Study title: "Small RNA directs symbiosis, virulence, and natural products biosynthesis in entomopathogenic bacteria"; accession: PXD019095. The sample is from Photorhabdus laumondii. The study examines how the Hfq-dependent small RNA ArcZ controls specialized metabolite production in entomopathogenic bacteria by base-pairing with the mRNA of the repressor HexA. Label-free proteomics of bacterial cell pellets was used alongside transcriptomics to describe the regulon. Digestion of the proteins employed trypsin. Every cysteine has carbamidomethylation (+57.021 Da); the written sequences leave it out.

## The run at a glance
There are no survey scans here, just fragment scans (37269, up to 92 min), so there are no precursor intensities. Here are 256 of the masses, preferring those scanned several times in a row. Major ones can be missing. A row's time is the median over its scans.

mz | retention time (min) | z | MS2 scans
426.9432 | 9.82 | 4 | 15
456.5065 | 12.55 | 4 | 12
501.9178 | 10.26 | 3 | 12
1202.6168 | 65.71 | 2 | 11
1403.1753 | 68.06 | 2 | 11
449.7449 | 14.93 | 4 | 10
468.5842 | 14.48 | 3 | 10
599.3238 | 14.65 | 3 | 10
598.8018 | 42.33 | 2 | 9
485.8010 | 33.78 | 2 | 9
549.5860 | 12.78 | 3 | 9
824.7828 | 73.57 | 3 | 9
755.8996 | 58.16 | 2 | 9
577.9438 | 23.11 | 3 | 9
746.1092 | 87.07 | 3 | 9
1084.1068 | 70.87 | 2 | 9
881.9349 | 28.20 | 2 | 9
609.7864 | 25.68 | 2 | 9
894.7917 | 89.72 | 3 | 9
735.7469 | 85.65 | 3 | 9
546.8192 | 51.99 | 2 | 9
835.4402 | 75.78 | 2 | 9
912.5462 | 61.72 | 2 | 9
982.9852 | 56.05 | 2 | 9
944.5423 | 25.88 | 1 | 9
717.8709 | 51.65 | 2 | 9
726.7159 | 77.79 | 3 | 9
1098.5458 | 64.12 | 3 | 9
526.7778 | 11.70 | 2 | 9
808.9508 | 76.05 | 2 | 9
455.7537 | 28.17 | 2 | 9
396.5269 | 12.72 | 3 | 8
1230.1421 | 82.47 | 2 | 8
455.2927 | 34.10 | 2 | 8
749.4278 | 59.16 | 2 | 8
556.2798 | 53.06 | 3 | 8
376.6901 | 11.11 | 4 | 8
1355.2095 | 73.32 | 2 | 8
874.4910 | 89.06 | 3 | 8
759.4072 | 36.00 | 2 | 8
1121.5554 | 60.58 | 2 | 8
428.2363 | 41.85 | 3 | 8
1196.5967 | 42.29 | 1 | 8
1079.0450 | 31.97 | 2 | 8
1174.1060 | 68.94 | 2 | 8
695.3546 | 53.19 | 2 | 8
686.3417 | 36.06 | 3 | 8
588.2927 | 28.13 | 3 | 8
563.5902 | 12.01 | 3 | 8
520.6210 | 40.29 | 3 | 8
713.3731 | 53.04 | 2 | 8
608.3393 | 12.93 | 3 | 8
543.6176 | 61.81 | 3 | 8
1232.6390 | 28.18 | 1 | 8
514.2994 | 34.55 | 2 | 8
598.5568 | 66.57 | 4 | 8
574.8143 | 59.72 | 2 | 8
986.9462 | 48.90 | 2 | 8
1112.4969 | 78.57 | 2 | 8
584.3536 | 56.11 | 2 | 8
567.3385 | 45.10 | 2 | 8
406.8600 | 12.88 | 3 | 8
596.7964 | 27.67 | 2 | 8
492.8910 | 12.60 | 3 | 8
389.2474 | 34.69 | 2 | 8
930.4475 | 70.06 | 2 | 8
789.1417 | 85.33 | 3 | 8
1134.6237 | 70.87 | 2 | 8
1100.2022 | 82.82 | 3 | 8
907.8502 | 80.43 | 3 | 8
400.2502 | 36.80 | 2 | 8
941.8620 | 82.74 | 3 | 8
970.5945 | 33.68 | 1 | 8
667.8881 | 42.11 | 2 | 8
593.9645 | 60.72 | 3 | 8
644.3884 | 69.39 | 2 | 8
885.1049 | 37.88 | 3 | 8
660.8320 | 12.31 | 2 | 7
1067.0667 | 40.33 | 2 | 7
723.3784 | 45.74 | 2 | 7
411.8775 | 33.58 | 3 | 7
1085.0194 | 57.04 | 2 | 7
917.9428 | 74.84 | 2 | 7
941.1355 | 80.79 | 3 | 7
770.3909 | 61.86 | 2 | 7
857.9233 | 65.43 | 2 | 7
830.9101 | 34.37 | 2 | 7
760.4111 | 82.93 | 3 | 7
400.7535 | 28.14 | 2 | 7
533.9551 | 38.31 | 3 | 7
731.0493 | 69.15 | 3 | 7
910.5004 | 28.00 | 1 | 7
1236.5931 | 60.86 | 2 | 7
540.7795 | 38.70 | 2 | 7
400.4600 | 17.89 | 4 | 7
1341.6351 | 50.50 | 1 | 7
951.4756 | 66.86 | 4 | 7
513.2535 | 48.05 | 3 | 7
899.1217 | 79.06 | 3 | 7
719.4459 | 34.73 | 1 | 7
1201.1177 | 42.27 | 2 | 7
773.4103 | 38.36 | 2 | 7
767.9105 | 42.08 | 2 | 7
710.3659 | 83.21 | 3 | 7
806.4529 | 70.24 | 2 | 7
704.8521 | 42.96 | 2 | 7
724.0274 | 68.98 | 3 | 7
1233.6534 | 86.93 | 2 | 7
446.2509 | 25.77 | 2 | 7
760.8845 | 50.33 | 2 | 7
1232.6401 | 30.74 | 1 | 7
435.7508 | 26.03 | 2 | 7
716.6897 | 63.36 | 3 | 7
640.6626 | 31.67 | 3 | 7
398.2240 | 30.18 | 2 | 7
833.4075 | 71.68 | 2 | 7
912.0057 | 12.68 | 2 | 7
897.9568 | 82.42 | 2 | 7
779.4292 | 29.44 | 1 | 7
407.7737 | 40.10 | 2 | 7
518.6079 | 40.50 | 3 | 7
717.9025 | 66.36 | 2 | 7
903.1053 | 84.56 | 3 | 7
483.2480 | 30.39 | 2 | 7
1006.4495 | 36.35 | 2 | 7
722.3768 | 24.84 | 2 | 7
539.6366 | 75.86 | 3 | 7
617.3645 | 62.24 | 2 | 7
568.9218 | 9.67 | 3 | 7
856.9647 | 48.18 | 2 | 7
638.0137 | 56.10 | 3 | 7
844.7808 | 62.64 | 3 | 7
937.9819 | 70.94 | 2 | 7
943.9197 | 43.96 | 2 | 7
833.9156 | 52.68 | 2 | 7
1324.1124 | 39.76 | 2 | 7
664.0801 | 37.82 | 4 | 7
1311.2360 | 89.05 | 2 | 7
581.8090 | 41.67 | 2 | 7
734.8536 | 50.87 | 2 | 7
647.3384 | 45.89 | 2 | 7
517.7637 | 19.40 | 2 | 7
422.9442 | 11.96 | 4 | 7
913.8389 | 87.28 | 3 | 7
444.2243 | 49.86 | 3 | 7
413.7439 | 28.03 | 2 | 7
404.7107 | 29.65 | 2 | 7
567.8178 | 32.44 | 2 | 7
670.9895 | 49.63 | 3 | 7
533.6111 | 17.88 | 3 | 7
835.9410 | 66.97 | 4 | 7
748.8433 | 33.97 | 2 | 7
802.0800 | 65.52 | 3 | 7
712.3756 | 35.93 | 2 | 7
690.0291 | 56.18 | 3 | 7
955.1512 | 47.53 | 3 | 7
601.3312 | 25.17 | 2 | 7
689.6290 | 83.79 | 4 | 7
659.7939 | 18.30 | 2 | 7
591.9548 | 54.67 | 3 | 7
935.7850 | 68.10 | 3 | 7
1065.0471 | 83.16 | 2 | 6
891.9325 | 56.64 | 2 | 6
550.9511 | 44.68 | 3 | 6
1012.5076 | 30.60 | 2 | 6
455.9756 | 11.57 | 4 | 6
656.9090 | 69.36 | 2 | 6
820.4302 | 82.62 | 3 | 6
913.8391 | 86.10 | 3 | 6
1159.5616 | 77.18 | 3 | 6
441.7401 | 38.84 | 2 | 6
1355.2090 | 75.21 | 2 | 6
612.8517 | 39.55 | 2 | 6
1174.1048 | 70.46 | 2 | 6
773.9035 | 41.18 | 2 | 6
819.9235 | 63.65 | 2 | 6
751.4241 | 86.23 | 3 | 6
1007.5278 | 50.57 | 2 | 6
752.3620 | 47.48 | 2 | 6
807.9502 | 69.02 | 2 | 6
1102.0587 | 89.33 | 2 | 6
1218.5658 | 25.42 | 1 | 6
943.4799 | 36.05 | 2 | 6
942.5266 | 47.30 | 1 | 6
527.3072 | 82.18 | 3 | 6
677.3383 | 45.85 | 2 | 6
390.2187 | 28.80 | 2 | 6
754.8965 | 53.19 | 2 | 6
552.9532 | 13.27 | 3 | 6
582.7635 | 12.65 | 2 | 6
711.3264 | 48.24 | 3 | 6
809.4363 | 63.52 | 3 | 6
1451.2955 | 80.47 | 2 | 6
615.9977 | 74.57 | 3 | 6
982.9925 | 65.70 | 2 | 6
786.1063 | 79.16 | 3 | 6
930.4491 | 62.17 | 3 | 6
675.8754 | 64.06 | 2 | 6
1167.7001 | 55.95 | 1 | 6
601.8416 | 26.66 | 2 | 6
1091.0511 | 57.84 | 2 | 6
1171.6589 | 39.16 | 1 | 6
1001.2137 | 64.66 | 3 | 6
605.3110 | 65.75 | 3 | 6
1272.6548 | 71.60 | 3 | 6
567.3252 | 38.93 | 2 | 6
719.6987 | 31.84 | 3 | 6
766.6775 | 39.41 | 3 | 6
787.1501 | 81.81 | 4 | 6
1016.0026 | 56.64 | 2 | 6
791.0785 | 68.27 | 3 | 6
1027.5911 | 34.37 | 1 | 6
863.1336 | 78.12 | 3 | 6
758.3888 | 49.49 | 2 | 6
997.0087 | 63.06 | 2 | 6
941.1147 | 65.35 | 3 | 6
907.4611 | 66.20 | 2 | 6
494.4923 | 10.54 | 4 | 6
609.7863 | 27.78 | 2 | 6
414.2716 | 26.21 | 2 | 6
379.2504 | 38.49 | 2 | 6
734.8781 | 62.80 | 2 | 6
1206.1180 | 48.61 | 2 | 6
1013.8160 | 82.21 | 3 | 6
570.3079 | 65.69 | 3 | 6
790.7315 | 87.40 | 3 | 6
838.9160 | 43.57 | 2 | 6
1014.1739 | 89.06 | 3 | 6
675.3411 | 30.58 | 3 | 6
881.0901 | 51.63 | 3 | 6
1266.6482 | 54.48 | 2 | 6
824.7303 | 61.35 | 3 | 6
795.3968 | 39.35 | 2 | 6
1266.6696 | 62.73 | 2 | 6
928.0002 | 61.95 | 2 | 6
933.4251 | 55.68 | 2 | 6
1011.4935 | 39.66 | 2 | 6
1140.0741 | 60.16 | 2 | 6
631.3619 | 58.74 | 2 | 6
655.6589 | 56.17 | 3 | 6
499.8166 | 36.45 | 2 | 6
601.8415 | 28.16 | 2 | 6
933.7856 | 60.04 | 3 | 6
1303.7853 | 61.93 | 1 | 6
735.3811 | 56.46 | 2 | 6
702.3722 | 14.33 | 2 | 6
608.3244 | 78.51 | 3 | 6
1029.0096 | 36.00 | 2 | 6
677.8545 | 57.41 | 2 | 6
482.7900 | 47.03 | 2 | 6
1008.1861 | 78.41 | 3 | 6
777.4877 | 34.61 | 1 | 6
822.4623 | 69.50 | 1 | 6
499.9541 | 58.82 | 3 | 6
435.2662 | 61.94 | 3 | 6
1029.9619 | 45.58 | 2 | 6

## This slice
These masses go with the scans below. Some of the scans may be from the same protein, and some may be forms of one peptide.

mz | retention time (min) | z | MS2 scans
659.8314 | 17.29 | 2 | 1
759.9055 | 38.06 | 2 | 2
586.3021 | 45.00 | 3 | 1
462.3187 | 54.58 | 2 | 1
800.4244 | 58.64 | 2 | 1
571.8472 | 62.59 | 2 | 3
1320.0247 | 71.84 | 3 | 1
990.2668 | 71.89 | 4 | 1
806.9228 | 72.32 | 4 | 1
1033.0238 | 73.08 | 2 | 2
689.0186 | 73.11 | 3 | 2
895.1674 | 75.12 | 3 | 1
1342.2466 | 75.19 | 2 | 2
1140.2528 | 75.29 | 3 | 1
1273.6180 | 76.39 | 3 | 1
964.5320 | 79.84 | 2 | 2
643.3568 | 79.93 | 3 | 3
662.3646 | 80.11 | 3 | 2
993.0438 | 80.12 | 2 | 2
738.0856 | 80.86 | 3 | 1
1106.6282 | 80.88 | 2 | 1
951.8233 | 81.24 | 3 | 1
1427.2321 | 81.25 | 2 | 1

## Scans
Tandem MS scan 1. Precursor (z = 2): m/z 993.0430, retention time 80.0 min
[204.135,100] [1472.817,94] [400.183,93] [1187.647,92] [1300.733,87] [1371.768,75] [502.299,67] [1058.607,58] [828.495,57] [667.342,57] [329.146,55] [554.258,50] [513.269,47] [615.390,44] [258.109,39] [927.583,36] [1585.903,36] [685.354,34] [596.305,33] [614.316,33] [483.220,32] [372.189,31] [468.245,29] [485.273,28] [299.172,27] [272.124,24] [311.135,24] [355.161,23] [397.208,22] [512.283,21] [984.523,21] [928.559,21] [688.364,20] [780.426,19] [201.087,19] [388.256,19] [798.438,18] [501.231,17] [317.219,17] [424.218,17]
Identified fragments: 204.135: y2, 317.219: y3, 388.256: y4, 502.299: y5, 615.390: y6, 828.495: y8, 1058.607: y10, 1187.647: y11, 1300.733: y12, 1371.768: y13, 1472.817: y14, 1585.903: y15, 258.109: b3, 329.146: b4, 400.183: b5, 513.269: b6, 614.316: b7, 685.354: b8, 798.438: b9, 485.273: y5-NH3, 311.135: b4-H2O, 596.305: b7-H2O, 667.342: b8-H2O, 780.426: b9-H2O, 372.189: a5, 984.523: precursor-NH3(2+), 201.087: internal AE, 272.124: internal AEA, 299.172: internal INA
Peptide candidates:
- GAEAALTALEMVNVINAIKG 0.99
Protein: 6,7-dimethyl-8-ribityllumazine synthase (ribH, Q7N0I9)

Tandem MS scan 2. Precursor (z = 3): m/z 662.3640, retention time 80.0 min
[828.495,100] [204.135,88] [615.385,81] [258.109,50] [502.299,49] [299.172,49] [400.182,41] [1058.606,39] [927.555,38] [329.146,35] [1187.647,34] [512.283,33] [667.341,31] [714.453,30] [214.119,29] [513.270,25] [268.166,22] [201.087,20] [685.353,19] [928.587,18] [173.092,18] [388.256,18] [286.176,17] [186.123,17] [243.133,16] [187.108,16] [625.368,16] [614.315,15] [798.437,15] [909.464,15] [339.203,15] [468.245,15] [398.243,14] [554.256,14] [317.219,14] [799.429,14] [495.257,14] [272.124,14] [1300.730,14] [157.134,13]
The same neutral mass as scan 1, in a different charge state and at about the same time. Recurring here: that scan's y3, y4, y5, y6, y8, y10, y11 and y12.
Identified fragments: 204.135: y2, 317.219: y3, 388.256: y4, 502.299: y5, 615.385: y6, 714.453: y7, 828.495: y8, 927.555: y9, 1058.606: y10, 1187.647: y11, 1300.730: y12, 258.109: b3, 329.146: b4, 400.182: b5, 513.270: b6, 614.315: b7, 685.353: b8, 798.437: b9, 186.123: y2-H2O, 187.108: y2-NH3, 495.257: b6-H2O, 667.341: b8-H2O, 909.464: b10-H2O, 173.092: internal TA, 201.087: internal AE, 214.119: internal VN, 243.133: internal LE, 268.166: internal ALT-H2O, 272.124: internal AEA, 286.176: internal ALT, 299.172: internal INA, 398.243: internal VINA, 799.429: b9 iso1
Peptide candidates:
- GAEAALTALEMVNVINAIKG 0.99
Protein: 6,7-dimethyl-8-ribityllumazine synthase (ribH, Q7N0I9)

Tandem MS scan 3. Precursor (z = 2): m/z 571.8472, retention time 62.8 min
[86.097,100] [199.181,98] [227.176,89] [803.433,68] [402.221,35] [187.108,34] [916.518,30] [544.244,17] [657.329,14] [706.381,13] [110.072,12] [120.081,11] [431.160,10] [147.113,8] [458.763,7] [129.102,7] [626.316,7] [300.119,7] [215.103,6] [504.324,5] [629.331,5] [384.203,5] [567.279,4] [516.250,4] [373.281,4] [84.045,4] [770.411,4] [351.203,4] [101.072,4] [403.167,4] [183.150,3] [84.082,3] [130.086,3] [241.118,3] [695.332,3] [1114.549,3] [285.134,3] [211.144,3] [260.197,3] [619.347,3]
Identified fragments: 147.113: y1, 260.197: y2, 373.281: y3, 504.324: y4, 619.347: y5, 706.381: y6, 803.433: y7, 402.221: y7(2+), 916.518: y8, 458.763: y8(2+), 227.176: b2, 770.411: b7, 129.102: y1-H2O, 130.086: y1-NH3, 199.181: a2, 183.150: internal LP-CO, 211.144: internal LP, 300.119: internal PSD, 431.160: internal PSDM, 544.244: internal PSDML, 657.329: internal PSDMLL, 84.082: K-NH3 immonium, 86.097: L/I immonium
Peptide candidates:
- LILPSDMLLK 0.99
Protein: Uncharacterized protein (GPY51_03580, A0A6L9JNH6)

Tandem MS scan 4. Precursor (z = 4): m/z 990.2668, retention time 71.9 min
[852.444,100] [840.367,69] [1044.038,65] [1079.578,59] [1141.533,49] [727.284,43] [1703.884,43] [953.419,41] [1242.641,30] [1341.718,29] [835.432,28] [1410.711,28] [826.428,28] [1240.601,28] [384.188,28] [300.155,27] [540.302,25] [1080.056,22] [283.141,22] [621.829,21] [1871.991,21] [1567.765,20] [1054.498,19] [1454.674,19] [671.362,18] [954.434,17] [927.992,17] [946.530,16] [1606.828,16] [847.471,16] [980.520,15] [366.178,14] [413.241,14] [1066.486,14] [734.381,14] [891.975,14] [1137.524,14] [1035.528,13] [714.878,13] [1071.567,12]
Identified fragments: 727.284: y5, 840.367: y6, 1054.498: y8, 1141.533: y9, 1240.601: y10, 1410.711: y12, 1606.828: y14, 1703.884: y15, 852.444: y15(2+), 1044.038: y19(2+), 980.520: b11, 1079.578: b12, 1242.641: b13, 621.829: b13(2+), 1341.718: b14, 671.362: b14(2+), 714.878: b15(2+), 1871.991: b20, 1035.528: y19-NH3(2+), 734.381: b16-H2O(2+), 835.432: b18-H2O(2+), 891.975: b19-H2O(2+), 927.992: b20-NH3(2+), 283.141: internal PGQ, 384.188: internal PTQG
Peptide candidates:
- SGLGPKPTQGGVYVSGTTLAPGQTPPVGIVSTILCNYDR 0.90
Protein: Uncharacterized protein (GPY51_03580, A0A6L9JNH6)

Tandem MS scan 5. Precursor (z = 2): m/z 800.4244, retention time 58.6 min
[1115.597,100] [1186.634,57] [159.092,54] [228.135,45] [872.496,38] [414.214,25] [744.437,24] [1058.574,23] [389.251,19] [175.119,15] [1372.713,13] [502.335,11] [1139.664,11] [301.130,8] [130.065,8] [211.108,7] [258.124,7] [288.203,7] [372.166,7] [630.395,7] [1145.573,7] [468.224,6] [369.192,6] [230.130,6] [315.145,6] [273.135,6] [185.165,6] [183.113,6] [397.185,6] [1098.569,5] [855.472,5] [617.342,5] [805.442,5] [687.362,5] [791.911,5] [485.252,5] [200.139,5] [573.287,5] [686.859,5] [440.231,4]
Identified fragments: 175.119: y1, 288.203: y2, 389.251: y3, 502.335: y4, 630.395: y5, 744.437: y6, 872.496: y7, 1058.574: y8, 1115.597: y9, 1186.634: y10, 1372.713: y11, 686.859: y11(2+), 228.135: b2, 414.214: b3, 485.252: b4, 855.472: y7-NH3, 1098.569: y9-NH3, 211.108: b2-NH3, 397.185: b3-NH3, 468.224: b4-NH3, 200.139: a2, 791.911: precursor-NH3(2+), 230.130: internal WA-CO, 258.124: internal WA, 273.135: internal NW-CO, 301.130: internal NW, 315.145: internal WQ, 372.166: internal NWA, 159.092: W immonium, 687.362: y11(2+) iso1
Peptide candidates:
- LNWAGWQNQITLR 0.99
Protein: Uncharacterized protein (GPY51_03580, A0A6L9JNH6)
Probably mixed in: RPLYQFPNELPSPLKPLMTR [z=3] - 617.342: y5, 805.442: b6, 1139.664: y10, 1145.573: b9

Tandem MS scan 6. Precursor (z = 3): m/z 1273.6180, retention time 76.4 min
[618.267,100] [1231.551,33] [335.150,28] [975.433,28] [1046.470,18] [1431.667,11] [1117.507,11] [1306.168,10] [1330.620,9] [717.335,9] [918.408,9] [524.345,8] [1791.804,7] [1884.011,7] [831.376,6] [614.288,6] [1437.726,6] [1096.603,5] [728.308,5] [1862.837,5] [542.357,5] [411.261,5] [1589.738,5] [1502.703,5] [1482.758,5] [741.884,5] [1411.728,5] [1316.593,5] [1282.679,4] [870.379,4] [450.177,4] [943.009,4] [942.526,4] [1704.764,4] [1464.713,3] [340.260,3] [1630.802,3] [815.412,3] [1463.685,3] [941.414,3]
Identified fragments: 335.150: y2, 450.177: y3, 618.267: y5, 717.335: y6, 831.376: y7, 918.408: y8, 975.433: y9, 1046.470: y10, 1117.507: y11, 1231.551: y12, 1330.620: y13, 1431.667: y14, 1502.703: y15, 1589.738: y16, 1704.764: y17, 1791.804: y18, 1862.837: y19, 340.260: b3, 542.357: b5, 1096.603: b11, 1282.679: b12, 1411.728: b13, 1482.758: b14, 524.345: b5-H2O
Peptide candidates:
- LLITTPNNSAAWEAFLDVASDSATVNAAGSNVPADCR 0.99
Protein: Uncharacterized protein (GPY51_03580, A0A6L9JNH6)

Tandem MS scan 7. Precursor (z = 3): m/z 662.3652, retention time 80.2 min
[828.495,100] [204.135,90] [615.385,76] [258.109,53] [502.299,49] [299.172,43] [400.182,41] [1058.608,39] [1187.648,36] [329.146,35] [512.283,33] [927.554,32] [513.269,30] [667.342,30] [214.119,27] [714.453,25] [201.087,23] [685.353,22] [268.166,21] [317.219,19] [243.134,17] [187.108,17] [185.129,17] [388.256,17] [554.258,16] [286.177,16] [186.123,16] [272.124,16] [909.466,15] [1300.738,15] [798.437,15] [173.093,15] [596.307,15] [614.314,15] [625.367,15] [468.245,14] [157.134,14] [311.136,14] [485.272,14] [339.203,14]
Same neutral mass as scan 1, in a different charge state and at about the same time. The peaks in common include scan 1's y3, y4, y5, y6, y8, y10, y11 and y12.
Identified fragments: 204.135: y2, 317.219: y3, 388.256: y4, 502.299: y5, 615.385: y6, 714.453: y7, 828.495: y8, 1058.608: y10, 1187.648: y11, 1300.738: y12, 258.109: b3, 329.146: b4, 400.182: b5, 513.269: b6, 614.314: b7, 685.353: b8, 798.437: b9, 186.123: y2-H2O, 187.108: y2-NH3, 485.272: y5-NH3, 311.136: b4-H2O, 596.307: b7-H2O, 667.342: b8-H2O, 909.466: b10-H2O, 157.134: internal AL-CO, 173.093: internal TA, 185.129: internal AL, 201.087: internal AE, 214.119: internal VN, 243.134: internal LE, 268.166: internal ALT-H2O, 272.124: internal AEA, 286.177: internal ALT, 299.172: internal INA
Peptide candidates:
- GAEAALTALEMVNVINAIKG 0.99
Protein: 6,7-dimethyl-8-ribityllumazine synthase (ribH, Q7N0I9)

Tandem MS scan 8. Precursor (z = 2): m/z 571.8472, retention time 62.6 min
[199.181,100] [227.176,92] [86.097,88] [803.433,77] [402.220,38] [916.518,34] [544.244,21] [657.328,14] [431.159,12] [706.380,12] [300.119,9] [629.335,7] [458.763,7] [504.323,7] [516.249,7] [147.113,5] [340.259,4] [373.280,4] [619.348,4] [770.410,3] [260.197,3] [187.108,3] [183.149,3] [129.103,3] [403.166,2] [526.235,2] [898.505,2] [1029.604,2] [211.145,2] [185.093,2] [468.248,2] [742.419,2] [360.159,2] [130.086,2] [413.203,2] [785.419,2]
Same precursor as scan 3 and at about the same time. Recurring here: scan 3's y3, y4, y5, y6, y7, y7(2+), y8 and y8(2+).
Identified fragments: 147.113: y1, 260.197: y2, 373.280: y3, 504.323: y4, 619.348: y5, 706.380: y6, 803.433: y7, 402.220: y7(2+), 916.518: y8, 458.763: y8(2+), 1029.604: y9, 227.176: b2, 340.259: b3, 770.410: b7, 129.103: y1-H2O, 130.086: y1-NH3, 785.419: y7-H2O, 898.505: y8-H2O, 199.181: a2, 742.419: a7, 183.149: internal LP-CO, 185.093: internal PS, 211.145: internal LP, 300.119: internal PSD, 360.159: internal DML, 413.203: internal LPSD, 431.159: internal PSDM, 544.244: internal PSDML, 657.328: internal PSDMLL, 86.097: L/I immonium
Peptide candidates:
- LILPSDMLLK 0.99
Protein: Uncharacterized protein (GPY51_03580, A0A6L9JNH6)

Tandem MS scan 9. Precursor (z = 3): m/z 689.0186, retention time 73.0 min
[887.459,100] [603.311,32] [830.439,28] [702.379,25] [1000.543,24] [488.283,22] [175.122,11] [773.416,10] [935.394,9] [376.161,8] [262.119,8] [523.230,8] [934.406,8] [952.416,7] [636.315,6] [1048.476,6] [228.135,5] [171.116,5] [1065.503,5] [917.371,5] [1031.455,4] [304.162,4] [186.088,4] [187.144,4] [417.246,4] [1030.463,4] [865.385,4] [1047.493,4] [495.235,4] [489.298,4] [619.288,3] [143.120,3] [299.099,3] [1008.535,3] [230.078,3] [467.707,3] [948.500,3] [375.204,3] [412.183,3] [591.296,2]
Identified fragments: 175.122: y1, 304.162: y2, 417.246: y3, 488.283: y4, 603.311: y5, 702.379: y6, 773.416: y7, 830.439: y8, 887.459: y9, 1000.543: y10, 262.119: b2, 376.161: b3, 523.230: b4, 636.315: b5, 865.385: b7, 952.416: b8, 1065.503: b9, 619.288: b5-NH3, 934.406: b8-H2O, 935.394: b8-NH3, 1047.493: b9-H2O, 1048.476: b9-NH3, 495.235: a4, 143.120: internal LG-CO, 171.116: internal LG, 186.088: internal GGA, 228.135: internal IN, 230.078: internal ND, 375.204: internal NFI
Peptide candidates:
- FNNFINDSLLGGAVDALER 0.99
Protein: 6,7-dimethyl-8-ribityllumazine synthase (ribH, Q7N0I9)

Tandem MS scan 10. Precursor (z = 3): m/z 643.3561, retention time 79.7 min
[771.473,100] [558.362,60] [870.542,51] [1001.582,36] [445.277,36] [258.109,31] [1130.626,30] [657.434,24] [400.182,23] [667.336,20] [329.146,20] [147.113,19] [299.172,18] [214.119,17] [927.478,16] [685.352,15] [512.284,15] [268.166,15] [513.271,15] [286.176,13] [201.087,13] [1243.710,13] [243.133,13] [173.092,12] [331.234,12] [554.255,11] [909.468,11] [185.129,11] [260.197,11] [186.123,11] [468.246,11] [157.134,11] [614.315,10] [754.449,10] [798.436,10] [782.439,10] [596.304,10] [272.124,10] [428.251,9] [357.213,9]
Against scan 2, the neutral mass is about 57.02 Da lighter. Shared peaks include that scan's b3, b4, b5, b6, b7, b8 and b9. Moved by the same mass: that scan's y2 to 147.113 (y1 here), y3 to 260.197 (y2 here), y4 to 331.234 (y3 here), y5 to 445.277 (y4 here), y6 to 558.362 (y5 here).
Identified fragments: 147.113: y1, 260.197: y2, 331.234: y3, 445.277: y4, 558.362: y5, 657.434: y6, 771.473: y7, 870.542: y8, 1001.582: y9, 1130.626: y10, 1243.710: y11, 258.109: b3, 329.146: b4, 400.182: b5, 513.271: b6, 614.315: b7, 685.352: b8, 798.436: b9, 927.478: b10, 428.251: y4-NH3, 754.449: y7-NH3, 596.304: b7-H2O, 667.336: b8-H2O, 909.468: b10-H2O, 157.134: internal AL-CO, 173.092: internal TA, 185.129: internal AL, 186.123: internal VN-CO, 201.087: internal AE, 214.119: internal VN, 243.133: internal LE, 268.166: internal ALT-H2O, 272.124: internal AEA, 286.176: internal ALT, 299.172: internal INA, 357.213: internal AALT
Peptide candidates:
- GAEAALTALEMVNVINAIK 0.99
Protein: 6,7-dimethyl-8-ribityllumazine synthase (ribH, Q7N0I9)

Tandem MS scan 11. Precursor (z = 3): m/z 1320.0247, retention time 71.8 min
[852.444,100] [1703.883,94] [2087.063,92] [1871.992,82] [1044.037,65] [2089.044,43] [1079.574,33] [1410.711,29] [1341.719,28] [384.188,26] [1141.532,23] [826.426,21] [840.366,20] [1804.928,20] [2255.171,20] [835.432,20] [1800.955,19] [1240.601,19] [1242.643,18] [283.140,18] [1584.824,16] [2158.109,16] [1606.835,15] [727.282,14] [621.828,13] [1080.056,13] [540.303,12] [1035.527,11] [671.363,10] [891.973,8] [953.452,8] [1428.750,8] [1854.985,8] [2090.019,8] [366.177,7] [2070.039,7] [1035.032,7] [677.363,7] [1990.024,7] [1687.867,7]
The same neutral mass as scan 4, at another charge and at about the same time. The peaks in common include scan 4's y6, y9, y10, y12, y14, y15, y15(2+) and y19(2+).
Identified fragments: 727.282: y5, 840.366: y6, 953.452: y7, 1141.532: y9, 1240.601: y10, 1410.711: y12, 1606.835: y14, 1703.883: y15, 852.444: y15(2+), 1804.928: y16, 1990.024: y18, 2087.063: y19, 1044.037: y19(2+), 2158.109: y20, 1242.643: b13, 621.828: b13(2+), 1341.719: b14, 671.363: b14(2+), 1428.750: b15, 1687.867: b18, 1800.955: b19, 1871.992: b20, 2255.171: b24, 2070.039: y19-NH3, 1035.032: y19-H2O(2+), 1035.527: y19-NH3(2+), 835.432: b18-H2O(2+), 891.973: b19-H2O(2+), 283.140: internal PGQ, 384.188: internal PTQG
Peptide candidates:
- SGLGPKPTQGGVYVSGTTLAPGQTPPVGIVSTILCNYDR 0.99
Protein: Uncharacterized protein (GPY51_03580, A0A6L9JNH6)

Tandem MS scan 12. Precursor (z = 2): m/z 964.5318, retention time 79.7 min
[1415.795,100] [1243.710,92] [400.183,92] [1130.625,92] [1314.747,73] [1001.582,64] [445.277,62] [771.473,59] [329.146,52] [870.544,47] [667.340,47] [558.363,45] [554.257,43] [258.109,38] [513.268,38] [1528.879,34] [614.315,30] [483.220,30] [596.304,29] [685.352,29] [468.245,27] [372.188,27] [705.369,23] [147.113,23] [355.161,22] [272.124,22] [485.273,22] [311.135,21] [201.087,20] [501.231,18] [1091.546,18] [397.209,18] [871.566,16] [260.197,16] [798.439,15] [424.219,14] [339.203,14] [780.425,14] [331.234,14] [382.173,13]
Same neutral mass as scan 10, at another charge and at about the same time. Recurring here: that scan's y3, y4, y5, y7, y8, y9, y10 and y11.
Identified fragments: 147.113: y1, 260.197: y2, 331.234: y3, 445.277: y4, 558.363: y5, 771.473: y7, 870.544: y8, 1001.582: y9, 1130.625: y10, 1243.710: y11, 1314.747: y12, 1415.795: y13, 1528.879: y14, 258.109: b3, 329.146: b4, 400.183: b5, 513.268: b6, 614.315: b7, 685.352: b8, 798.439: b9, 311.135: b4-H2O, 382.173: b5-H2O, 596.304: b7-H2O, 667.340: b8-H2O, 780.425: b9-H2O, 372.188: a5, 485.273: a6, 201.087: internal AE, 272.124: internal AEA
Peptide candidates:
- GAEAALTALEMVNVINAIK 0.99
Protein: 6,7-dimethyl-8-ribityllumazine synthase (ribH, Q7N0I9)

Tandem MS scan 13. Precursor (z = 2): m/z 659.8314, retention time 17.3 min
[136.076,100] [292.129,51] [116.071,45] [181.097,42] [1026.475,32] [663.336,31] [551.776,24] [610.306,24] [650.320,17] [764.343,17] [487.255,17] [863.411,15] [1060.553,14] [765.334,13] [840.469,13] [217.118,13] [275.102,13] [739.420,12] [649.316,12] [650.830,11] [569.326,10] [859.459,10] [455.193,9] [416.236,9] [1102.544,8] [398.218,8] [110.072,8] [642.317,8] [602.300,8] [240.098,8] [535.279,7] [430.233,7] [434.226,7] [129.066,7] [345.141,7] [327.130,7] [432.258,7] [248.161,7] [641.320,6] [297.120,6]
Identified fragments: 116.071: y1, 217.118: y2, 398.218: b3, 535.279: b4, 663.336: b5, 859.459: b7, 430.233: b7(2+), 487.255: b8(2+), 1102.544: b9, 551.776: b9(2+), 602.300: b10(2+), 650.830: precursor-H2O(2+), 327.130: internal NET-H2O, 345.141: internal NET, 110.072: H immonium
Peptide candidates:
- IFHHQPVNETP 0.99
Protein: Fe(3+)-dicitrate ABC transporter substrate-binding protein FecB (GPY51_10460, A0A6L9JS37)
Probably mixed in: YQYVDTNGETK [z=2] - 248.161: y2, 292.129: b2, 434.226: y4, 455.193: b3, 649.316: y6, 764.343: y7, 863.411: y8, 1026.475: y9

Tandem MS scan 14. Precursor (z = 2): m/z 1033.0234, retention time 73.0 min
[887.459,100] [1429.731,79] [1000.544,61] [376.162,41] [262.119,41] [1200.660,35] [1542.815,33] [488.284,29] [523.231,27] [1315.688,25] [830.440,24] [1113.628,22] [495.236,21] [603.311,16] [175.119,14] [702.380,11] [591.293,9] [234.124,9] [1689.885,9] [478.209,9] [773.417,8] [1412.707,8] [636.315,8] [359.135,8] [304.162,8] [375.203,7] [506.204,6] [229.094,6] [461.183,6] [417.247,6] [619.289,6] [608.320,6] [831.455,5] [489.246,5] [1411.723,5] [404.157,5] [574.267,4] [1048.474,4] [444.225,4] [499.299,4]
The same neutral mass as scan 9, at another charge and at about the same time. Recurring here: scan 9's y3, y4, y5, y6, y7, y8, y9 and y10.
Identified fragments: 175.119: y1, 304.162: y2, 417.247: y3, 488.284: y4, 603.311: y5, 702.380: y6, 773.417: y7, 830.440: y8, 887.459: y9, 1000.544: y10, 1113.628: y11, 1200.660: y12, 1315.688: y13, 1429.731: y14, 1542.815: y15, 1689.885: y16, 262.119: b2, 376.162: b3, 523.231: b4, 636.315: b5, 1411.723: y14-H2O, 1412.707: y14-NH3, 359.135: b3-NH3, 506.204: b4-NH3, 619.289: b5-NH3, 1048.474: b9-NH3, 234.124: a2, 495.236: a4, 608.320: a5, 229.094: internal NN, 375.203: internal NFI, 489.246: internal NNFI, 831.455: y8 iso1
Peptide candidates:
- FNNFINDSLLGGAVDALER 0.99
Protein: 6,7-dimethyl-8-ribityllumazine synthase (ribH, Q7N0I9)

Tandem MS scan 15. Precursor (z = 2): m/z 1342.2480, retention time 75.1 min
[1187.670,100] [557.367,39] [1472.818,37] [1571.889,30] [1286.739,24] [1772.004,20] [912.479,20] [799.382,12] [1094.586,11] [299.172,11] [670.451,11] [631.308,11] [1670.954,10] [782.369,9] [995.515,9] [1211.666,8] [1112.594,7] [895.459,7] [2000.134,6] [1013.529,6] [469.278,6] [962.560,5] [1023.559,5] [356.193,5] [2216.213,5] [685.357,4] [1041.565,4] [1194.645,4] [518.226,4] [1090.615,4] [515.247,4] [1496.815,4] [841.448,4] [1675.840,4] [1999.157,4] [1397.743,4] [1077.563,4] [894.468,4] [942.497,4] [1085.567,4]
Identified fragments: 557.367: y5, 670.451: y6, 962.560: y8, 1090.615: y10, 1187.670: y11, 1286.739: y12, 1472.818: y13, 1571.889: y14, 1670.954: y15, 1772.004: y16, 299.172: b3, 469.278: b5, 685.357: b7, 912.479: b9, 1013.529: b10, 1112.594: b11, 1211.666: b12, 1397.743: b13, 1496.815: b14, 782.369: b8-NH3, 894.468: b9-H2O, 895.459: b9-NH3, 995.515: b10-H2O, 1094.586: b11-H2O, 1194.645: b12-NH3, 356.193: internal GQVA, 518.226: internal PGAYE, 631.308: internal PGAYEL
Peptide candidates:
- IGQVASENITVVWVPGAYELPLTVK 0.90
Protein: 6,7-dimethyl-8-ribityllumazine synthase (ribH, Q7N0I9)

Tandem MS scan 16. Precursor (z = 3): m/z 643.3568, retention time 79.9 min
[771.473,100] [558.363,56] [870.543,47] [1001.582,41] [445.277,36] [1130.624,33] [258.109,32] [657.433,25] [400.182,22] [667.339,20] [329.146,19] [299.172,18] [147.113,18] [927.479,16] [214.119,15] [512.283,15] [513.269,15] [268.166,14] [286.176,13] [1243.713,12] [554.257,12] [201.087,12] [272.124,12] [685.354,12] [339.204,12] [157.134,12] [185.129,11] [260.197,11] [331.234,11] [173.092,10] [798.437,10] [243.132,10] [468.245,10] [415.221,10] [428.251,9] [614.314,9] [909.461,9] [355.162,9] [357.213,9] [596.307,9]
Same neutral mass as scan 12, in a different charge state and at about the same time. The peaks in common include that scan's y3, y4, y5, y7, y8, y9, y10 and y11.
Identified fragments: 147.113: y1, 260.197: y2, 331.234: y3, 445.277: y4, 558.363: y5, 657.433: y6, 771.473: y7, 870.543: y8, 1001.582: y9, 1130.624: y10, 1243.713: y11, 258.109: b3, 329.146: b4, 400.182: b5, 513.269: b6, 614.314: b7, 685.354: b8, 798.437: b9, 927.479: b10, 428.251: y4-NH3, 596.307: b7-H2O, 667.339: b8-H2O, 909.461: b10-H2O, 157.134: internal AL-CO, 173.092: internal TA, 185.129: internal AL, 201.087: internal AE, 214.119: internal VN, 243.132: internal LE, 268.166: internal ALT-H2O, 272.124: internal AEA, 286.176: internal ALT, 299.172: internal INA, 357.213: internal AALT, 415.221: internal TALE
Peptide candidates:
- GAEAALTALEMVNVINAIK 0.99
Protein: 6,7-dimethyl-8-ribityllumazine synthase (ribH, Q7N0I9)

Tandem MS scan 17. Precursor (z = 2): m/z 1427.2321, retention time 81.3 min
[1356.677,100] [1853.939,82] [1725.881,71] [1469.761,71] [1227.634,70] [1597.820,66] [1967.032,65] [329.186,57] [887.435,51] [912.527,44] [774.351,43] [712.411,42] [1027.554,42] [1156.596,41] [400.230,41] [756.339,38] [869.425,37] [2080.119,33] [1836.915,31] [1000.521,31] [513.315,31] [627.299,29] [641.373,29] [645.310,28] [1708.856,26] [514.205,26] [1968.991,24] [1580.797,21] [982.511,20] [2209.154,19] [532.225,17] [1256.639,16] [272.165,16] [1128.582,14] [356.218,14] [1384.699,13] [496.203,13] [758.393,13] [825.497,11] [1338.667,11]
Identified fragments: 400.230: y4, 513.315: y5, 641.373: y6, 712.411: y7, 825.497: y8, 912.527: y9, 1027.554: y10, 1156.596: y11, 1227.634: y12, 1356.677: y13, 1469.761: y14, 1597.820: y15, 1725.881: y16, 1853.939: y17, 1967.032: y18, 2080.119: y19, 2209.154: y20, 532.225: b5, 645.310: b6, 774.351: b7, 887.435: b8, 1000.521: b9, 1128.582: b10, 1256.639: b11, 1384.699: b12, 1338.667: y13-H2O, 1580.797: y15-NH3, 1708.856: y16-NH3, 1836.915: y17-NH3, 627.299: b6-H2O, 756.339: b7-H2O, 869.425: b8-H2O, 982.511: b9-H2O, 272.165: internal SLA, 356.218: internal LLE
Peptide candidates:
- EDSSLLELLQQQIEAEDSLAQLAGPR 0.99
Protein: Uncharacterized protein (GPY51_03580, A0A6L9JNH6)

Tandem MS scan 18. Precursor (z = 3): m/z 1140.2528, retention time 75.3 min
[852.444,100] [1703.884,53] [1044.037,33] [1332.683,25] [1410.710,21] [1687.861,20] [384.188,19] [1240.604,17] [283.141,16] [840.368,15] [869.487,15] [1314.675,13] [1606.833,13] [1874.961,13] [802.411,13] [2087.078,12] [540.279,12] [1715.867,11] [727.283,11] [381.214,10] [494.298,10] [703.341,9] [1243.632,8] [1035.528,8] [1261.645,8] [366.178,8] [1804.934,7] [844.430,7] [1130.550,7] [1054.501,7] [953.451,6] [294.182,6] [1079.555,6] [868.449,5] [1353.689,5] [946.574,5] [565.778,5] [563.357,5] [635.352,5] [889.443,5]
Relative to scan 4, this peptide measures about 539.30 Da lighter. Recurring here: that scan's y6, y8, y10, y12, y14, y15, y15(2+) and y19(2+). Shifted by that mass: that scan's b12 to 540.279 (b6 here), b13 to 703.341 (b7 here), b14 to 802.411 (b8 here), b20 to 1332.683 (b14 here).
Identified fragments: 727.283: y5, 840.368: y6, 953.451: y7, 1054.501: y8, 1240.604: y10, 1353.689: y11, 1410.710: y12, 1606.833: y14, 1703.884: y15, 852.444: y15(2+), 1804.934: y16, 2087.078: y19, 1044.037: y19(2+), 1079.555: y20(2+), 384.188: b4, 540.279: b6, 703.341: b7, 802.411: b8, 889.443: b9, 1261.645: b13, 1332.683: b14, 1715.867: b18, 1035.528: y19-NH3(2+), 366.178: b4-H2O, 1130.550: b12-H2O, 1243.632: b13-H2O, 1314.675: b14-H2O, 1687.861: a18, 283.141: internal PGQ, 294.182: internal PPV, 563.357: internal PPVGIV
Peptide candidates:
- PTQGGVYVSGTTLAPGQTPPVGIVSTILCNYDR 0.99
Protein: Uncharacterized protein (GPY51_03580, A0A6L9JNH6)

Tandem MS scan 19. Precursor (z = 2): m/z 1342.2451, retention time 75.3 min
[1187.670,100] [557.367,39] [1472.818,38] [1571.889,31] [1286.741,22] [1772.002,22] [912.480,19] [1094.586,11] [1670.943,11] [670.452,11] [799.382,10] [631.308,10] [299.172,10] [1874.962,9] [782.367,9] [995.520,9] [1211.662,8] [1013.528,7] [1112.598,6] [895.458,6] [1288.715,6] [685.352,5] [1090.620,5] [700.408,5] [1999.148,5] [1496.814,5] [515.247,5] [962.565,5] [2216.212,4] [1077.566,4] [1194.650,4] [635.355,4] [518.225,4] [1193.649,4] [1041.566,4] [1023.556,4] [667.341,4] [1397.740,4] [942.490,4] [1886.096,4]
Same precursor as scan 15 and at about the same time. The peaks in common include that scan's y8, y10, y11, y12, y13, y14, y15 and y16.
Identified fragments: 557.367: y5, 670.452: y6, 962.565: y8, 1090.620: y10, 1187.670: y11, 1286.741: y12, 1472.818: y13, 1571.889: y14, 1670.943: y15, 1772.002: y16, 1999.148: y18, 299.172: b3, 685.352: b7, 912.480: b9, 1013.528: b10, 1112.598: b11, 1211.662: b12, 1397.740: b13, 1496.814: b14, 635.355: y12-NH3(2+), 667.341: b7-H2O, 782.367: b8-NH3, 895.458: b9-NH3, 995.520: b10-H2O, 1094.586: b11-H2O, 1193.649: b12-H2O, 1194.650: b12-NH3, 518.225: internal PGAYE, 631.308: internal PGAYEL
Peptide candidates:
- IGQVASENITVVWVPGAYELPLTVK 0.99
Protein: 6,7-dimethyl-8-ribityllumazine synthase (ribH, Q7N0I9)

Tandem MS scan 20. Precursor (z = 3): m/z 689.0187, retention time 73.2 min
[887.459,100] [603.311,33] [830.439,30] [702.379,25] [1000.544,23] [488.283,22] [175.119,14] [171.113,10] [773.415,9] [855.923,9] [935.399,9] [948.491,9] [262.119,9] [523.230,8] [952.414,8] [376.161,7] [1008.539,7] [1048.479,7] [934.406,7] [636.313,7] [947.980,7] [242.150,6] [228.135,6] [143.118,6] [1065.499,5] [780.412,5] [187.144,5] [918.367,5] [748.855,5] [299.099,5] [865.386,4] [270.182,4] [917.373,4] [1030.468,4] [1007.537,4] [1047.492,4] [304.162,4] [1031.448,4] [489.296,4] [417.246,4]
The same precursor as scan 9 and at about the same time. Recurring here: scan 9's y3, y4, y5, y6, y7, y8, y9 and y10.
Identified fragments: 175.119: y1, 304.162: y2, 417.246: y3, 488.283: y4, 603.311: y5, 702.379: y6, 773.415: y7, 830.439: y8, 887.459: y9, 1000.544: y10, 262.119: b2, 376.161: b3, 523.230: b4, 636.313: b5, 865.386: b7, 952.414: b8, 1065.499: b9, 934.406: b8-H2O, 935.399: b8-NH3, 1047.492: b9-H2O, 1048.479: b9-NH3, 143.118: internal LG-CO, 171.113: internal LG, 228.135: internal IN
Peptide candidates:
- FNNFINDSLLGGAVDALER 0.99
Protein: 6,7-dimethyl-8-ribityllumazine synthase (ribH, Q7N0I9)

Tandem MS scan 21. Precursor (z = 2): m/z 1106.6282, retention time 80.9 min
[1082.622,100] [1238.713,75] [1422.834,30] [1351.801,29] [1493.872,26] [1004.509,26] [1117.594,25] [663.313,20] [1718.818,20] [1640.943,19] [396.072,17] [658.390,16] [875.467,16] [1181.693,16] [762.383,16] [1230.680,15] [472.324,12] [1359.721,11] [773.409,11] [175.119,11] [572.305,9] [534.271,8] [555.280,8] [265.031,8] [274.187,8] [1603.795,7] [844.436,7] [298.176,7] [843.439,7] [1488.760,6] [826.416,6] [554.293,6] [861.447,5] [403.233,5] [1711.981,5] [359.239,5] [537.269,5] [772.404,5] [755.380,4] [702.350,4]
Identified fragments: 175.119: y1, 359.239: y3, 472.324: y4, 658.390: y6, 773.409: y7, 1082.622: y10, 1181.693: y11, 1238.713: y12, 1351.801: y13, 1422.834: y14, 1493.872: y15, 1640.943: y16, 1711.981: y17, 572.305: b6, 861.447: b9, 298.176: b3-H2O, 554.293: b6-H2O, 555.280: b6-NH3, 702.350: b7-NH3, 772.404: b8-H2O, 843.439: b9-H2O, 403.233: internal FAAL, 844.436: b9-H2O iso1
Peptide candidates:
- TTIANAFAALGVPLVDADIIAR 0.90
Protein: Dephospho-CoA kinase (coaE, Q7N158)

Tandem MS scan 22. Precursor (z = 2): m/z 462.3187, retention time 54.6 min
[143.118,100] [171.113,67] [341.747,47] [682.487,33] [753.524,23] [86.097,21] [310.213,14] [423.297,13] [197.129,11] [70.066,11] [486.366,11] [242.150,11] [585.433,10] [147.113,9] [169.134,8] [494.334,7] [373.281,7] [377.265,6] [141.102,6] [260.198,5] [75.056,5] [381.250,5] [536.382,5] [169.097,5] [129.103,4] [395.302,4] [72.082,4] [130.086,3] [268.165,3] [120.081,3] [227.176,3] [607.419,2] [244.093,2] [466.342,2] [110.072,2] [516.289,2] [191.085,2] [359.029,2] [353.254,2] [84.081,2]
Identified fragments: 147.113: y1, 260.198: y2, 373.281: y3, 486.366: y4, 585.433: y5, 682.487: y6, 341.747: y6(2+), 753.524: y7, 377.265: y7(2+), 171.113: b2, 242.150: b3, 129.103: y1-H2O, 130.086: y1-NH3, 143.118: a2, 141.102: internal AP-CO, 169.097: internal AP, 169.134: internal PV-CO, 197.129: internal PV, 227.176: internal LL, 268.165: internal APV, 310.213: internal PVL, 381.250: internal IAPV, 423.297: internal PVLL, 536.382: internal PVLLL, 70.066: P immonium, 72.082: V immonium, 84.081: K-NH3 immonium, 86.097: L/I immonium
Peptide candidates:
- GIAPVLLLK 0.99
Protein: Fe(3+)-dicitrate ABC transporter substrate-binding protein FecB (GPY51_10460, A0A6L9JS37)

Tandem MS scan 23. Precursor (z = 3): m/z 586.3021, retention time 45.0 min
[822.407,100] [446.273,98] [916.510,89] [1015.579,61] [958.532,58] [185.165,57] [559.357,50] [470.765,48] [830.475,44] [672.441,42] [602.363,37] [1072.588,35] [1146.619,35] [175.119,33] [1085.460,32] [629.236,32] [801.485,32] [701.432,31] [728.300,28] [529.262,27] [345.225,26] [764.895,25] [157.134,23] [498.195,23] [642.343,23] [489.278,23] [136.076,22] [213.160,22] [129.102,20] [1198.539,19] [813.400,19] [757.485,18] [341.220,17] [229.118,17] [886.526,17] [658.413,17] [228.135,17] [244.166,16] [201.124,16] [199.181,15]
Identified fragments: -
Peptide candidates: unassigned
Some peaks fit a peptide that may have been co-isolated: LVQEVINSLR [z=2] - 175.119: y1, 213.160: b2, 341.220: b3, 489.278: y4, 602.363: y5, 701.432: y6, 830.475: y7, 958.532: y8

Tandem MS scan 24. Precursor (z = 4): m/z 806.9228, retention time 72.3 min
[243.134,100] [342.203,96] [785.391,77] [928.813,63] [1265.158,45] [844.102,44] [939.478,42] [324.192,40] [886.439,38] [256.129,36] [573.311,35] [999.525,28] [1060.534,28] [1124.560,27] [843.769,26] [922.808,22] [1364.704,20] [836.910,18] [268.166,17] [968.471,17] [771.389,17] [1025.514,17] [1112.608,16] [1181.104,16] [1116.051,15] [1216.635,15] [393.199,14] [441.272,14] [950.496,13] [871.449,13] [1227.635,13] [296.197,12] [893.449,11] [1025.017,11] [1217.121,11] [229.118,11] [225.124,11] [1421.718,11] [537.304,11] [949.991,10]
Identified fragments: 573.311: y5, 785.391: y7, 393.199: y7(2+), 886.439: y8, 999.525: y9, 1112.608: y10, 1227.635: y11, 1364.704: y12, 1421.718: y13, 968.471: y17(2+), 1025.017: y18(2+), 1060.534: y19(2+), 1124.560: y20(2+), 1181.104: y21(2+), 1265.158: y23(2+), 843.769: y23(3+), 928.813: y26(3+), 243.134: b2, 342.203: b3, 441.272: b4, 1116.051: y20-NH3(2+), 225.124: b2-H2O, 324.192: b3-H2O, 229.118: internal DI, 256.129: internal PGT, 296.197: internal VVP, 537.304: internal PGTPAL, 844.102: y23(3+) iso1, 1025.514: y18(2+) iso1
Peptide candidates:
- EIVVPGTPALQAITEHFGHDILTPDGNLNR 0.99
Protein: Dephospho-CoA kinase (coaE, Q7N158)

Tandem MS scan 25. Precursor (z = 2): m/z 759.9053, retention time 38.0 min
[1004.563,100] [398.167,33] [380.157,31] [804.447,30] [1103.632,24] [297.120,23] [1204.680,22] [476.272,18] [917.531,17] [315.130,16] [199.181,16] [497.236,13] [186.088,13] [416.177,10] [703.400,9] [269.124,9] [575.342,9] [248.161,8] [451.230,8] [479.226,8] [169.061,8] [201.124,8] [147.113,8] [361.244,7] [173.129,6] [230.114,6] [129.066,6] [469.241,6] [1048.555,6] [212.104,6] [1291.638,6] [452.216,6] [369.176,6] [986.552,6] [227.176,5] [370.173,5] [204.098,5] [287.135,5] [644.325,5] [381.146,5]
Identified fragments: 147.113: y1, 248.161: y2, 361.244: y3, 476.272: y4, 575.342: y5, 703.400: y6, 804.447: y7, 917.531: y8, 1004.563: y9, 1103.632: y10, 1204.680: y11, 315.130: b3, 416.177: b4, 986.552: y9-H2O, 169.061: b2-H2O, 297.120: b3-H2O, 398.167: b4-H2O, 497.236: b5-H2O, 287.135: a3, 173.129: internal TV-CO, 186.088: internal GQ, 201.124: internal TV, 212.104: internal QT-H2O, 230.114: internal QT
Peptide candidates:
- EGQTVSLTQVDLTK 0.99
Protein: Uncharacterized protein (GPY51_03580, A0A6L9JNH6)

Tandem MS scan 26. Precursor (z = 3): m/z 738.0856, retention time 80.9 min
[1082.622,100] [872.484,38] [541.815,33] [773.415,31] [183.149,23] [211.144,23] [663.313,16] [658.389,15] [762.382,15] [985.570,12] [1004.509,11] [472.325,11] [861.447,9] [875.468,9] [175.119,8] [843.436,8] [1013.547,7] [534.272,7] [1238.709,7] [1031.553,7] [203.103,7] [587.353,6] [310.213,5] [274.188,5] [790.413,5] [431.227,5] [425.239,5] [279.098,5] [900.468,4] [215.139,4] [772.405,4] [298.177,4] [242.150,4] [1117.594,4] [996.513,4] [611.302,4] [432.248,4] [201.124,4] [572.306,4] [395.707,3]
Same neutral mass as scan 21, at another charge and at about the same time. Recurring here: scan 21's b6, b9, y1, y4, y6, y7, y10 and y12.
Identified fragments: 175.119: y1, 472.325: y4, 587.353: y5, 658.389: y6, 773.415: y7, 872.484: y8, 985.570: y9, 1082.622: y10, 541.815: y10(2+), 1238.709: y12, 203.103: b2, 572.306: b6, 790.413: b8, 861.447: b9, 1031.553: b11, 298.177: b3-H2O, 772.405: b8-H2O, 843.436: b9-H2O, 1013.547: b11-H2O, 183.149: internal PL-CO, 211.144: internal PL, 215.139: internal TI, 242.150: internal ALG, 310.213: internal VPL, 425.239: internal PLVD, 611.302: internal PLVDAD
Peptide candidates:
- TTIANAFAALGVPLVDADIIAR 0.99
Protein: Dephospho-CoA kinase (coaE, Q7N158)

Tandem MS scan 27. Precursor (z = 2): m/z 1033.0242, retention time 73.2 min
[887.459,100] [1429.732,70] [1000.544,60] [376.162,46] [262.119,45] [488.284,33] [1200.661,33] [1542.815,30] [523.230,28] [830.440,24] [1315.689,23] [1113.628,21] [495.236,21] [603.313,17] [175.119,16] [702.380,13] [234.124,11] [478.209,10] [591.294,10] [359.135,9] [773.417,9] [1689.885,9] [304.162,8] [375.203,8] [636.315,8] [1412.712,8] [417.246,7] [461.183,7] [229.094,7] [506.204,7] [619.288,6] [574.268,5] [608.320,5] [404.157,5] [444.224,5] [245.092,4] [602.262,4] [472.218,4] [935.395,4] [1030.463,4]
The same neutral mass as scan 9, at another charge and at about the same time. Recurring here: scan 9's y3, y4, y5, y6, y7, y8, y9 and y10.
Identified fragments: 175.119: y1, 304.162: y2, 417.246: y3, 488.284: y4, 603.313: y5, 702.380: y6, 773.417: y7, 830.440: y8, 887.459: y9, 1000.544: y10, 1113.628: y11, 1200.661: y12, 1315.689: y13, 1429.732: y14, 1542.815: y15, 1689.885: y16, 262.119: b2, 376.162: b3, 523.230: b4, 636.315: b5, 1412.712: y14-NH3, 245.092: b2-NH3, 359.135: b3-NH3, 506.204: b4-NH3, 619.288: b5-NH3, 935.395: b8-NH3, 234.124: a2, 495.236: a4, 608.320: a5, 229.094: internal NN, 375.203: internal NFI
Peptide candidates:
- FNNFINDSLLGGAVDALER 0.99
Protein: 6,7-dimethyl-8-ribityllumazine synthase (ribH, Q7N0I9)

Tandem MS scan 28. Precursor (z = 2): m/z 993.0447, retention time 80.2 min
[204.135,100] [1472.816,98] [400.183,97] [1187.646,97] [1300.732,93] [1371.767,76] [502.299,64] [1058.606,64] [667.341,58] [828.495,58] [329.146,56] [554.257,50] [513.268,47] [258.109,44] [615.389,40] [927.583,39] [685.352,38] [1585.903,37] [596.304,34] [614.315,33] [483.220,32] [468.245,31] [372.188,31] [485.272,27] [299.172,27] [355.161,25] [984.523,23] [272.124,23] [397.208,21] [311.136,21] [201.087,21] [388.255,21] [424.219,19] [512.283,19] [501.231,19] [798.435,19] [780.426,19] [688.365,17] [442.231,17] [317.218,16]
Same neutral mass as scan 7, in a different charge state and at about the same time. Shared peaks include scan 7's y3, y4, y5, y6, y8, y10, y11 and y12.
Identified fragments: 204.135: y2, 317.218: y3, 388.255: y4, 502.299: y5, 615.389: y6, 828.495: y8, 1058.606: y10, 1187.646: y11, 1300.732: y12, 1371.767: y13, 1472.816: y14, 1585.903: y15, 258.109: b3, 329.146: b4, 400.183: b5, 513.268: b6, 614.315: b7, 685.352: b8, 798.435: b9, 485.272: y5-NH3, 311.136: b4-H2O, 596.304: b7-H2O, 667.341: b8-H2O, 780.426: b9-H2O, 372.188: a5, 984.523: precursor-NH3(2+), 201.087: internal AE, 272.124: internal AEA, 299.172: internal INA
Peptide candidates:
- GAEAALTALEMVNVINAIKG 0.99
Protein: 6,7-dimethyl-8-ribityllumazine synthase (ribH, Q7N0I9)

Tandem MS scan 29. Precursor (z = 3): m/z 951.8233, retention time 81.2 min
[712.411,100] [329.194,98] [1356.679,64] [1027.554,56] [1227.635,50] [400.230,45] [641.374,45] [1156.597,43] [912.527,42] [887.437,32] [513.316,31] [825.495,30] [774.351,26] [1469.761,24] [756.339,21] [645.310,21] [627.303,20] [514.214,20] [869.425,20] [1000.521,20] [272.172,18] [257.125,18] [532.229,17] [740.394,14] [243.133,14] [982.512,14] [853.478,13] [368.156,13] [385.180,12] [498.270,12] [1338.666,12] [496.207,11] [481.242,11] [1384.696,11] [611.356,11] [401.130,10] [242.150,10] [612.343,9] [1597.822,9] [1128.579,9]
Same neutral mass as scan 17, at another charge and at about the same time. The peaks in common include scan 17's y8, y9, y10, y11, y12, y13, y14 and y15.
Identified fragments: 272.172: y2, 329.194: y3, 400.230: y4, 513.316: y5, 641.374: y6, 712.411: y7, 825.495: y8, 912.527: y9, 1027.554: y10, 1156.597: y11, 1227.635: y12, 1356.679: y13, 1469.761: y14, 1597.822: y15, 532.229: b5, 645.310: b6, 774.351: b7, 887.437: b8, 1000.521: b9, 1128.579: b10, 1384.696: b12, 1338.666: y13-H2O, 401.130: b4-H2O, 514.214: b5-H2O, 627.303: b6-H2O, 756.339: b7-H2O, 869.425: b8-H2O, 982.512: b9-H2O, 242.150: internal LQ, 243.133: internal LE, 257.125: internal QQ, 385.180: internal QQQ, 498.270: internal LQQQ
Peptide candidates:
- EDSSLLELLQQQIEAEDSLAQLAGPR 0.99
Protein: Uncharacterized protein (GPY51_03580, A0A6L9JNH6)

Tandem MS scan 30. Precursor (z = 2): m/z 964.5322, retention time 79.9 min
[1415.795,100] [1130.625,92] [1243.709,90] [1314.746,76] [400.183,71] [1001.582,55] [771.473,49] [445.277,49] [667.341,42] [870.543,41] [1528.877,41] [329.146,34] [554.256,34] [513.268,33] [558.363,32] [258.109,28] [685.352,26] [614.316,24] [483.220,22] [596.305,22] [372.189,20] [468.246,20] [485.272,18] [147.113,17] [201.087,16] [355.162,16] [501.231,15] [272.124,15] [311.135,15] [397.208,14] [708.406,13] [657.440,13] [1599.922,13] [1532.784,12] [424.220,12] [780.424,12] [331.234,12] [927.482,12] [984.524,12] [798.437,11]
The same precursor as scan 12 and at about the same time. Recurring here: that scan's y7, y8, y9, y10, y11, y12, y13 and y14.
Identified fragments: 147.113: y1, 331.234: y3, 445.277: y4, 558.363: y5, 771.473: y7, 870.543: y8, 1001.582: y9, 1130.625: y10, 1243.709: y11, 1314.746: y12, 1415.795: y13, 708.406: y13(2+), 1528.877: y14, 1599.922: y15, 258.109: b3, 329.146: b4, 400.183: b5, 513.268: b6, 614.316: b7, 685.352: b8, 798.437: b9, 927.482: b10, 311.135: b4-H2O, 596.305: b7-H2O, 667.341: b8-H2O, 780.424: b9-H2O, 372.189: a5, 485.272: a6, 201.087: internal AE, 272.124: internal AEA
Peptide candidates:
- GAEAALTALEMVNVINAIK 0.99
Protein: 6,7-dimethyl-8-ribityllumazine synthase (ribH, Q7N0I9)

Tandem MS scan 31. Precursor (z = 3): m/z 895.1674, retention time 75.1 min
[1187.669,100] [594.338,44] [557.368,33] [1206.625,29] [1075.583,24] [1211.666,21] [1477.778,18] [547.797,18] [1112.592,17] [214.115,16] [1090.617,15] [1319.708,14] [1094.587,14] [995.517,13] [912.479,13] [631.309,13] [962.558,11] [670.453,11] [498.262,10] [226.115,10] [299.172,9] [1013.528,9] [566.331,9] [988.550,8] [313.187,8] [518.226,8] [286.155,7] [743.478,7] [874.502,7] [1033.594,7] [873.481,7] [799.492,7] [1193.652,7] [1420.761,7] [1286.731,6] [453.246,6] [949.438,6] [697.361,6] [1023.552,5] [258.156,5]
Same neutral mass as scan 15, in a different charge state and at about the same time. Recurring here: that scan's b11, b12, y5, y6, y8, y10, y11 and y12.
Identified fragments: 557.368: y5, 670.453: y6, 799.492: y7, 962.558: y8, 1033.594: y9, 1090.617: y10, 1187.669: y11, 594.338: y11(2+), 1286.731: y12, 299.172: b3, 912.479: b9, 1013.528: b10, 1112.592: b11, 1211.666: b12, 995.517: b10-H2O, 1094.587: b11-H2O, 1193.652: b12-H2O, 226.115: internal PGA, 258.156: internal VW-CO, 286.155: internal VW, 518.226: internal PGAYE, 631.309: internal PGAYEL
Peptide candidates:
- IGQVASENITVVWVPGAYELPLTVK 0.90
Protein: 6,7-dimethyl-8-ribityllumazine synthase (ribH, Q7N0I9)
Probably mixed in: GGVVGTLMSNMGLELALK [z=2] - 214.115: b3, 313.187: b4, 743.478: y7, 874.502: y8, 988.550: y9, 1075.583: y10, 1206.625: y11, 1319.708: y12, 1420.761: y13, 1477.778: y14

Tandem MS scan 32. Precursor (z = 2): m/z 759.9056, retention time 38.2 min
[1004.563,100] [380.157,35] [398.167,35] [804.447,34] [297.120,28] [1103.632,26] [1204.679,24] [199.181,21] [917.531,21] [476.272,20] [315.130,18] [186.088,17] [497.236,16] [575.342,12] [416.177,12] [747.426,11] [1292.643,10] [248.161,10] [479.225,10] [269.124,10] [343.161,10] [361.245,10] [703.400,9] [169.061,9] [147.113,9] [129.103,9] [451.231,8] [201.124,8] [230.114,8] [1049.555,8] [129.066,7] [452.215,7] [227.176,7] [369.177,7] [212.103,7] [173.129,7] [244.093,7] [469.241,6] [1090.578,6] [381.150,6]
The same precursor as scan 25 and at about the same time. Recurring here: scan 25's y4, y5, y6, y7, y8, y9, y10 and y11.
Identified fragments: 147.113: y1, 248.161: y2, 361.245: y3, 476.272: y4, 575.342: y5, 703.400: y6, 804.447: y7, 917.531: y8, 1004.563: y9, 1103.632: y10, 1204.679: y11, 315.130: b3, 416.177: b4, 129.103: y1-H2O, 169.061: b2-H2O, 297.120: b3-H2O, 398.167: b4-H2O, 497.236: b5-H2O, 173.129: internal TV-CO, 186.088: internal GQ, 201.124: internal TV, 212.103: internal QT-H2O, 230.114: internal QT, 343.161: internal QVD
Peptide candidates:
- EGQTVSLTQVDLTK 0.99
Protein: Uncharacterized protein (GPY51_03580, A0A6L9JNH6)

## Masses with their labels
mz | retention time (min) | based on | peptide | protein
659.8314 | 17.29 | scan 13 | IFHHQPVNETP | Fe(3+)-dicitrate ABC transporter substrate-binding protein FecB (A0A6L9JS37)
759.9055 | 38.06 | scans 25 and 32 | EGQTVSLTQVDLTK | Uncharacterized protein (A0A6L9JNH6)
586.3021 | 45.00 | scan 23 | unlabelled | -
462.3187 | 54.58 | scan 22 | GIAPVLLLK | Fe(3+)-dicitrate ABC transporter substrate-binding protein FecB (A0A6L9JS37)
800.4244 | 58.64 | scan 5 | LNWAGWQNQITLR | Uncharacterized protein (A0A6L9JNH6)
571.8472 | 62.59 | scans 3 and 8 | LILPSDMLLK | Uncharacterized protein (A0A6L9JNH6)
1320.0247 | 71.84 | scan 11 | SGLGPKPTQGGVYVSGTTLAPGQTPPVGIVSTILCNYDR | Uncharacterized protein (A0A6L9JNH6)
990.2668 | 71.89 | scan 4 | SGLGPKPTQGGVYVSGTTLAPGQTPPVGIVSTILCNYDR | Uncharacterized protein (A0A6L9JNH6)
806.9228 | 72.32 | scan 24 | EIVVPGTPALQAITEHFGHDILTPDGNLNR | coaE
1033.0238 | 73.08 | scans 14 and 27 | FNNFINDSLLGGAVDALER | ribH
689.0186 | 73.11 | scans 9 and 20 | FNNFINDSLLGGAVDALER | ribH
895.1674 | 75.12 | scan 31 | IGQVASENITVVWVPGAYELPLTVK | ribH
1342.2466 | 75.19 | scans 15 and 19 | IGQVASENITVVWVPGAYELPLTVK | ribH
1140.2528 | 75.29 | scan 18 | PTQGGVYVSGTTLAPGQTPPVGIVSTILCNYDR | Uncharacterized protein (A0A6L9JNH6)
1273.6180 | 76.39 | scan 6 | LLITTPNNSAAWEAFLDVASDSATVNAAGSNVPADCR | Uncharacterized protein (A0A6L9JNH6)
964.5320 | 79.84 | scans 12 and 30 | GAEAALTALEMVNVINAIK | ribH
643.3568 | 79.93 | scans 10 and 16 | GAEAALTALEMVNVINAIK | ribH
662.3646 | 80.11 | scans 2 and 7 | GAEAALTALEMVNVINAIKG | ribH
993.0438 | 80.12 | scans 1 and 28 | GAEAALTALEMVNVINAIKG | ribH
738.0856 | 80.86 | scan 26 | TTIANAFAALGVPLVDADIIAR | coaE
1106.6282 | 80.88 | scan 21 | TTIANAFAALGVPLVDADIIAR | coaE
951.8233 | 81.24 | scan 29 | EDSSLLELLQQQIEAEDSLAQLAGPR | Uncharacterized protein (A0A6L9JNH6)
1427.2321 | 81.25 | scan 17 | EDSSLLELLQQQIEAEDSLAQLAGPR | Uncharacterized protein (A0A6L9JNH6)

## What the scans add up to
- Scans 1, 2, 7, 9, 10, 12, 14, 15, 16, 19, 20, 27, 28, 30 and 31: 4 peptides of 6,7-dimethyl-8-ribityllumazine synthase (ribH, Q7N0I9). These scans cover residues 22-65 and 137-156 of its 156 residues.
- Scans 3, 4, 5, 6, 8, 11, 17, 18, 25, 29 and 32: 7 peptides of Uncharacterized protein (GPY51_03580, A0A6L9JNH6). These scans cover residues 4-53 and 57-145 of its 175 residues.
- Scans 13 and 22: 2 peptides of Fe(3+)-dicitrate ABC transporter substrate-binding protein FecB (GPY51_10460, A0A6L9JS37). These scans cover residues 121-129 and 292-302 of its 302 residues.
- Scans 21, 24 and 26: 2 peptides of Dephospho-CoA kinase (coaE, Q7N158). These scans cover residues 16-67 of its 207 residues.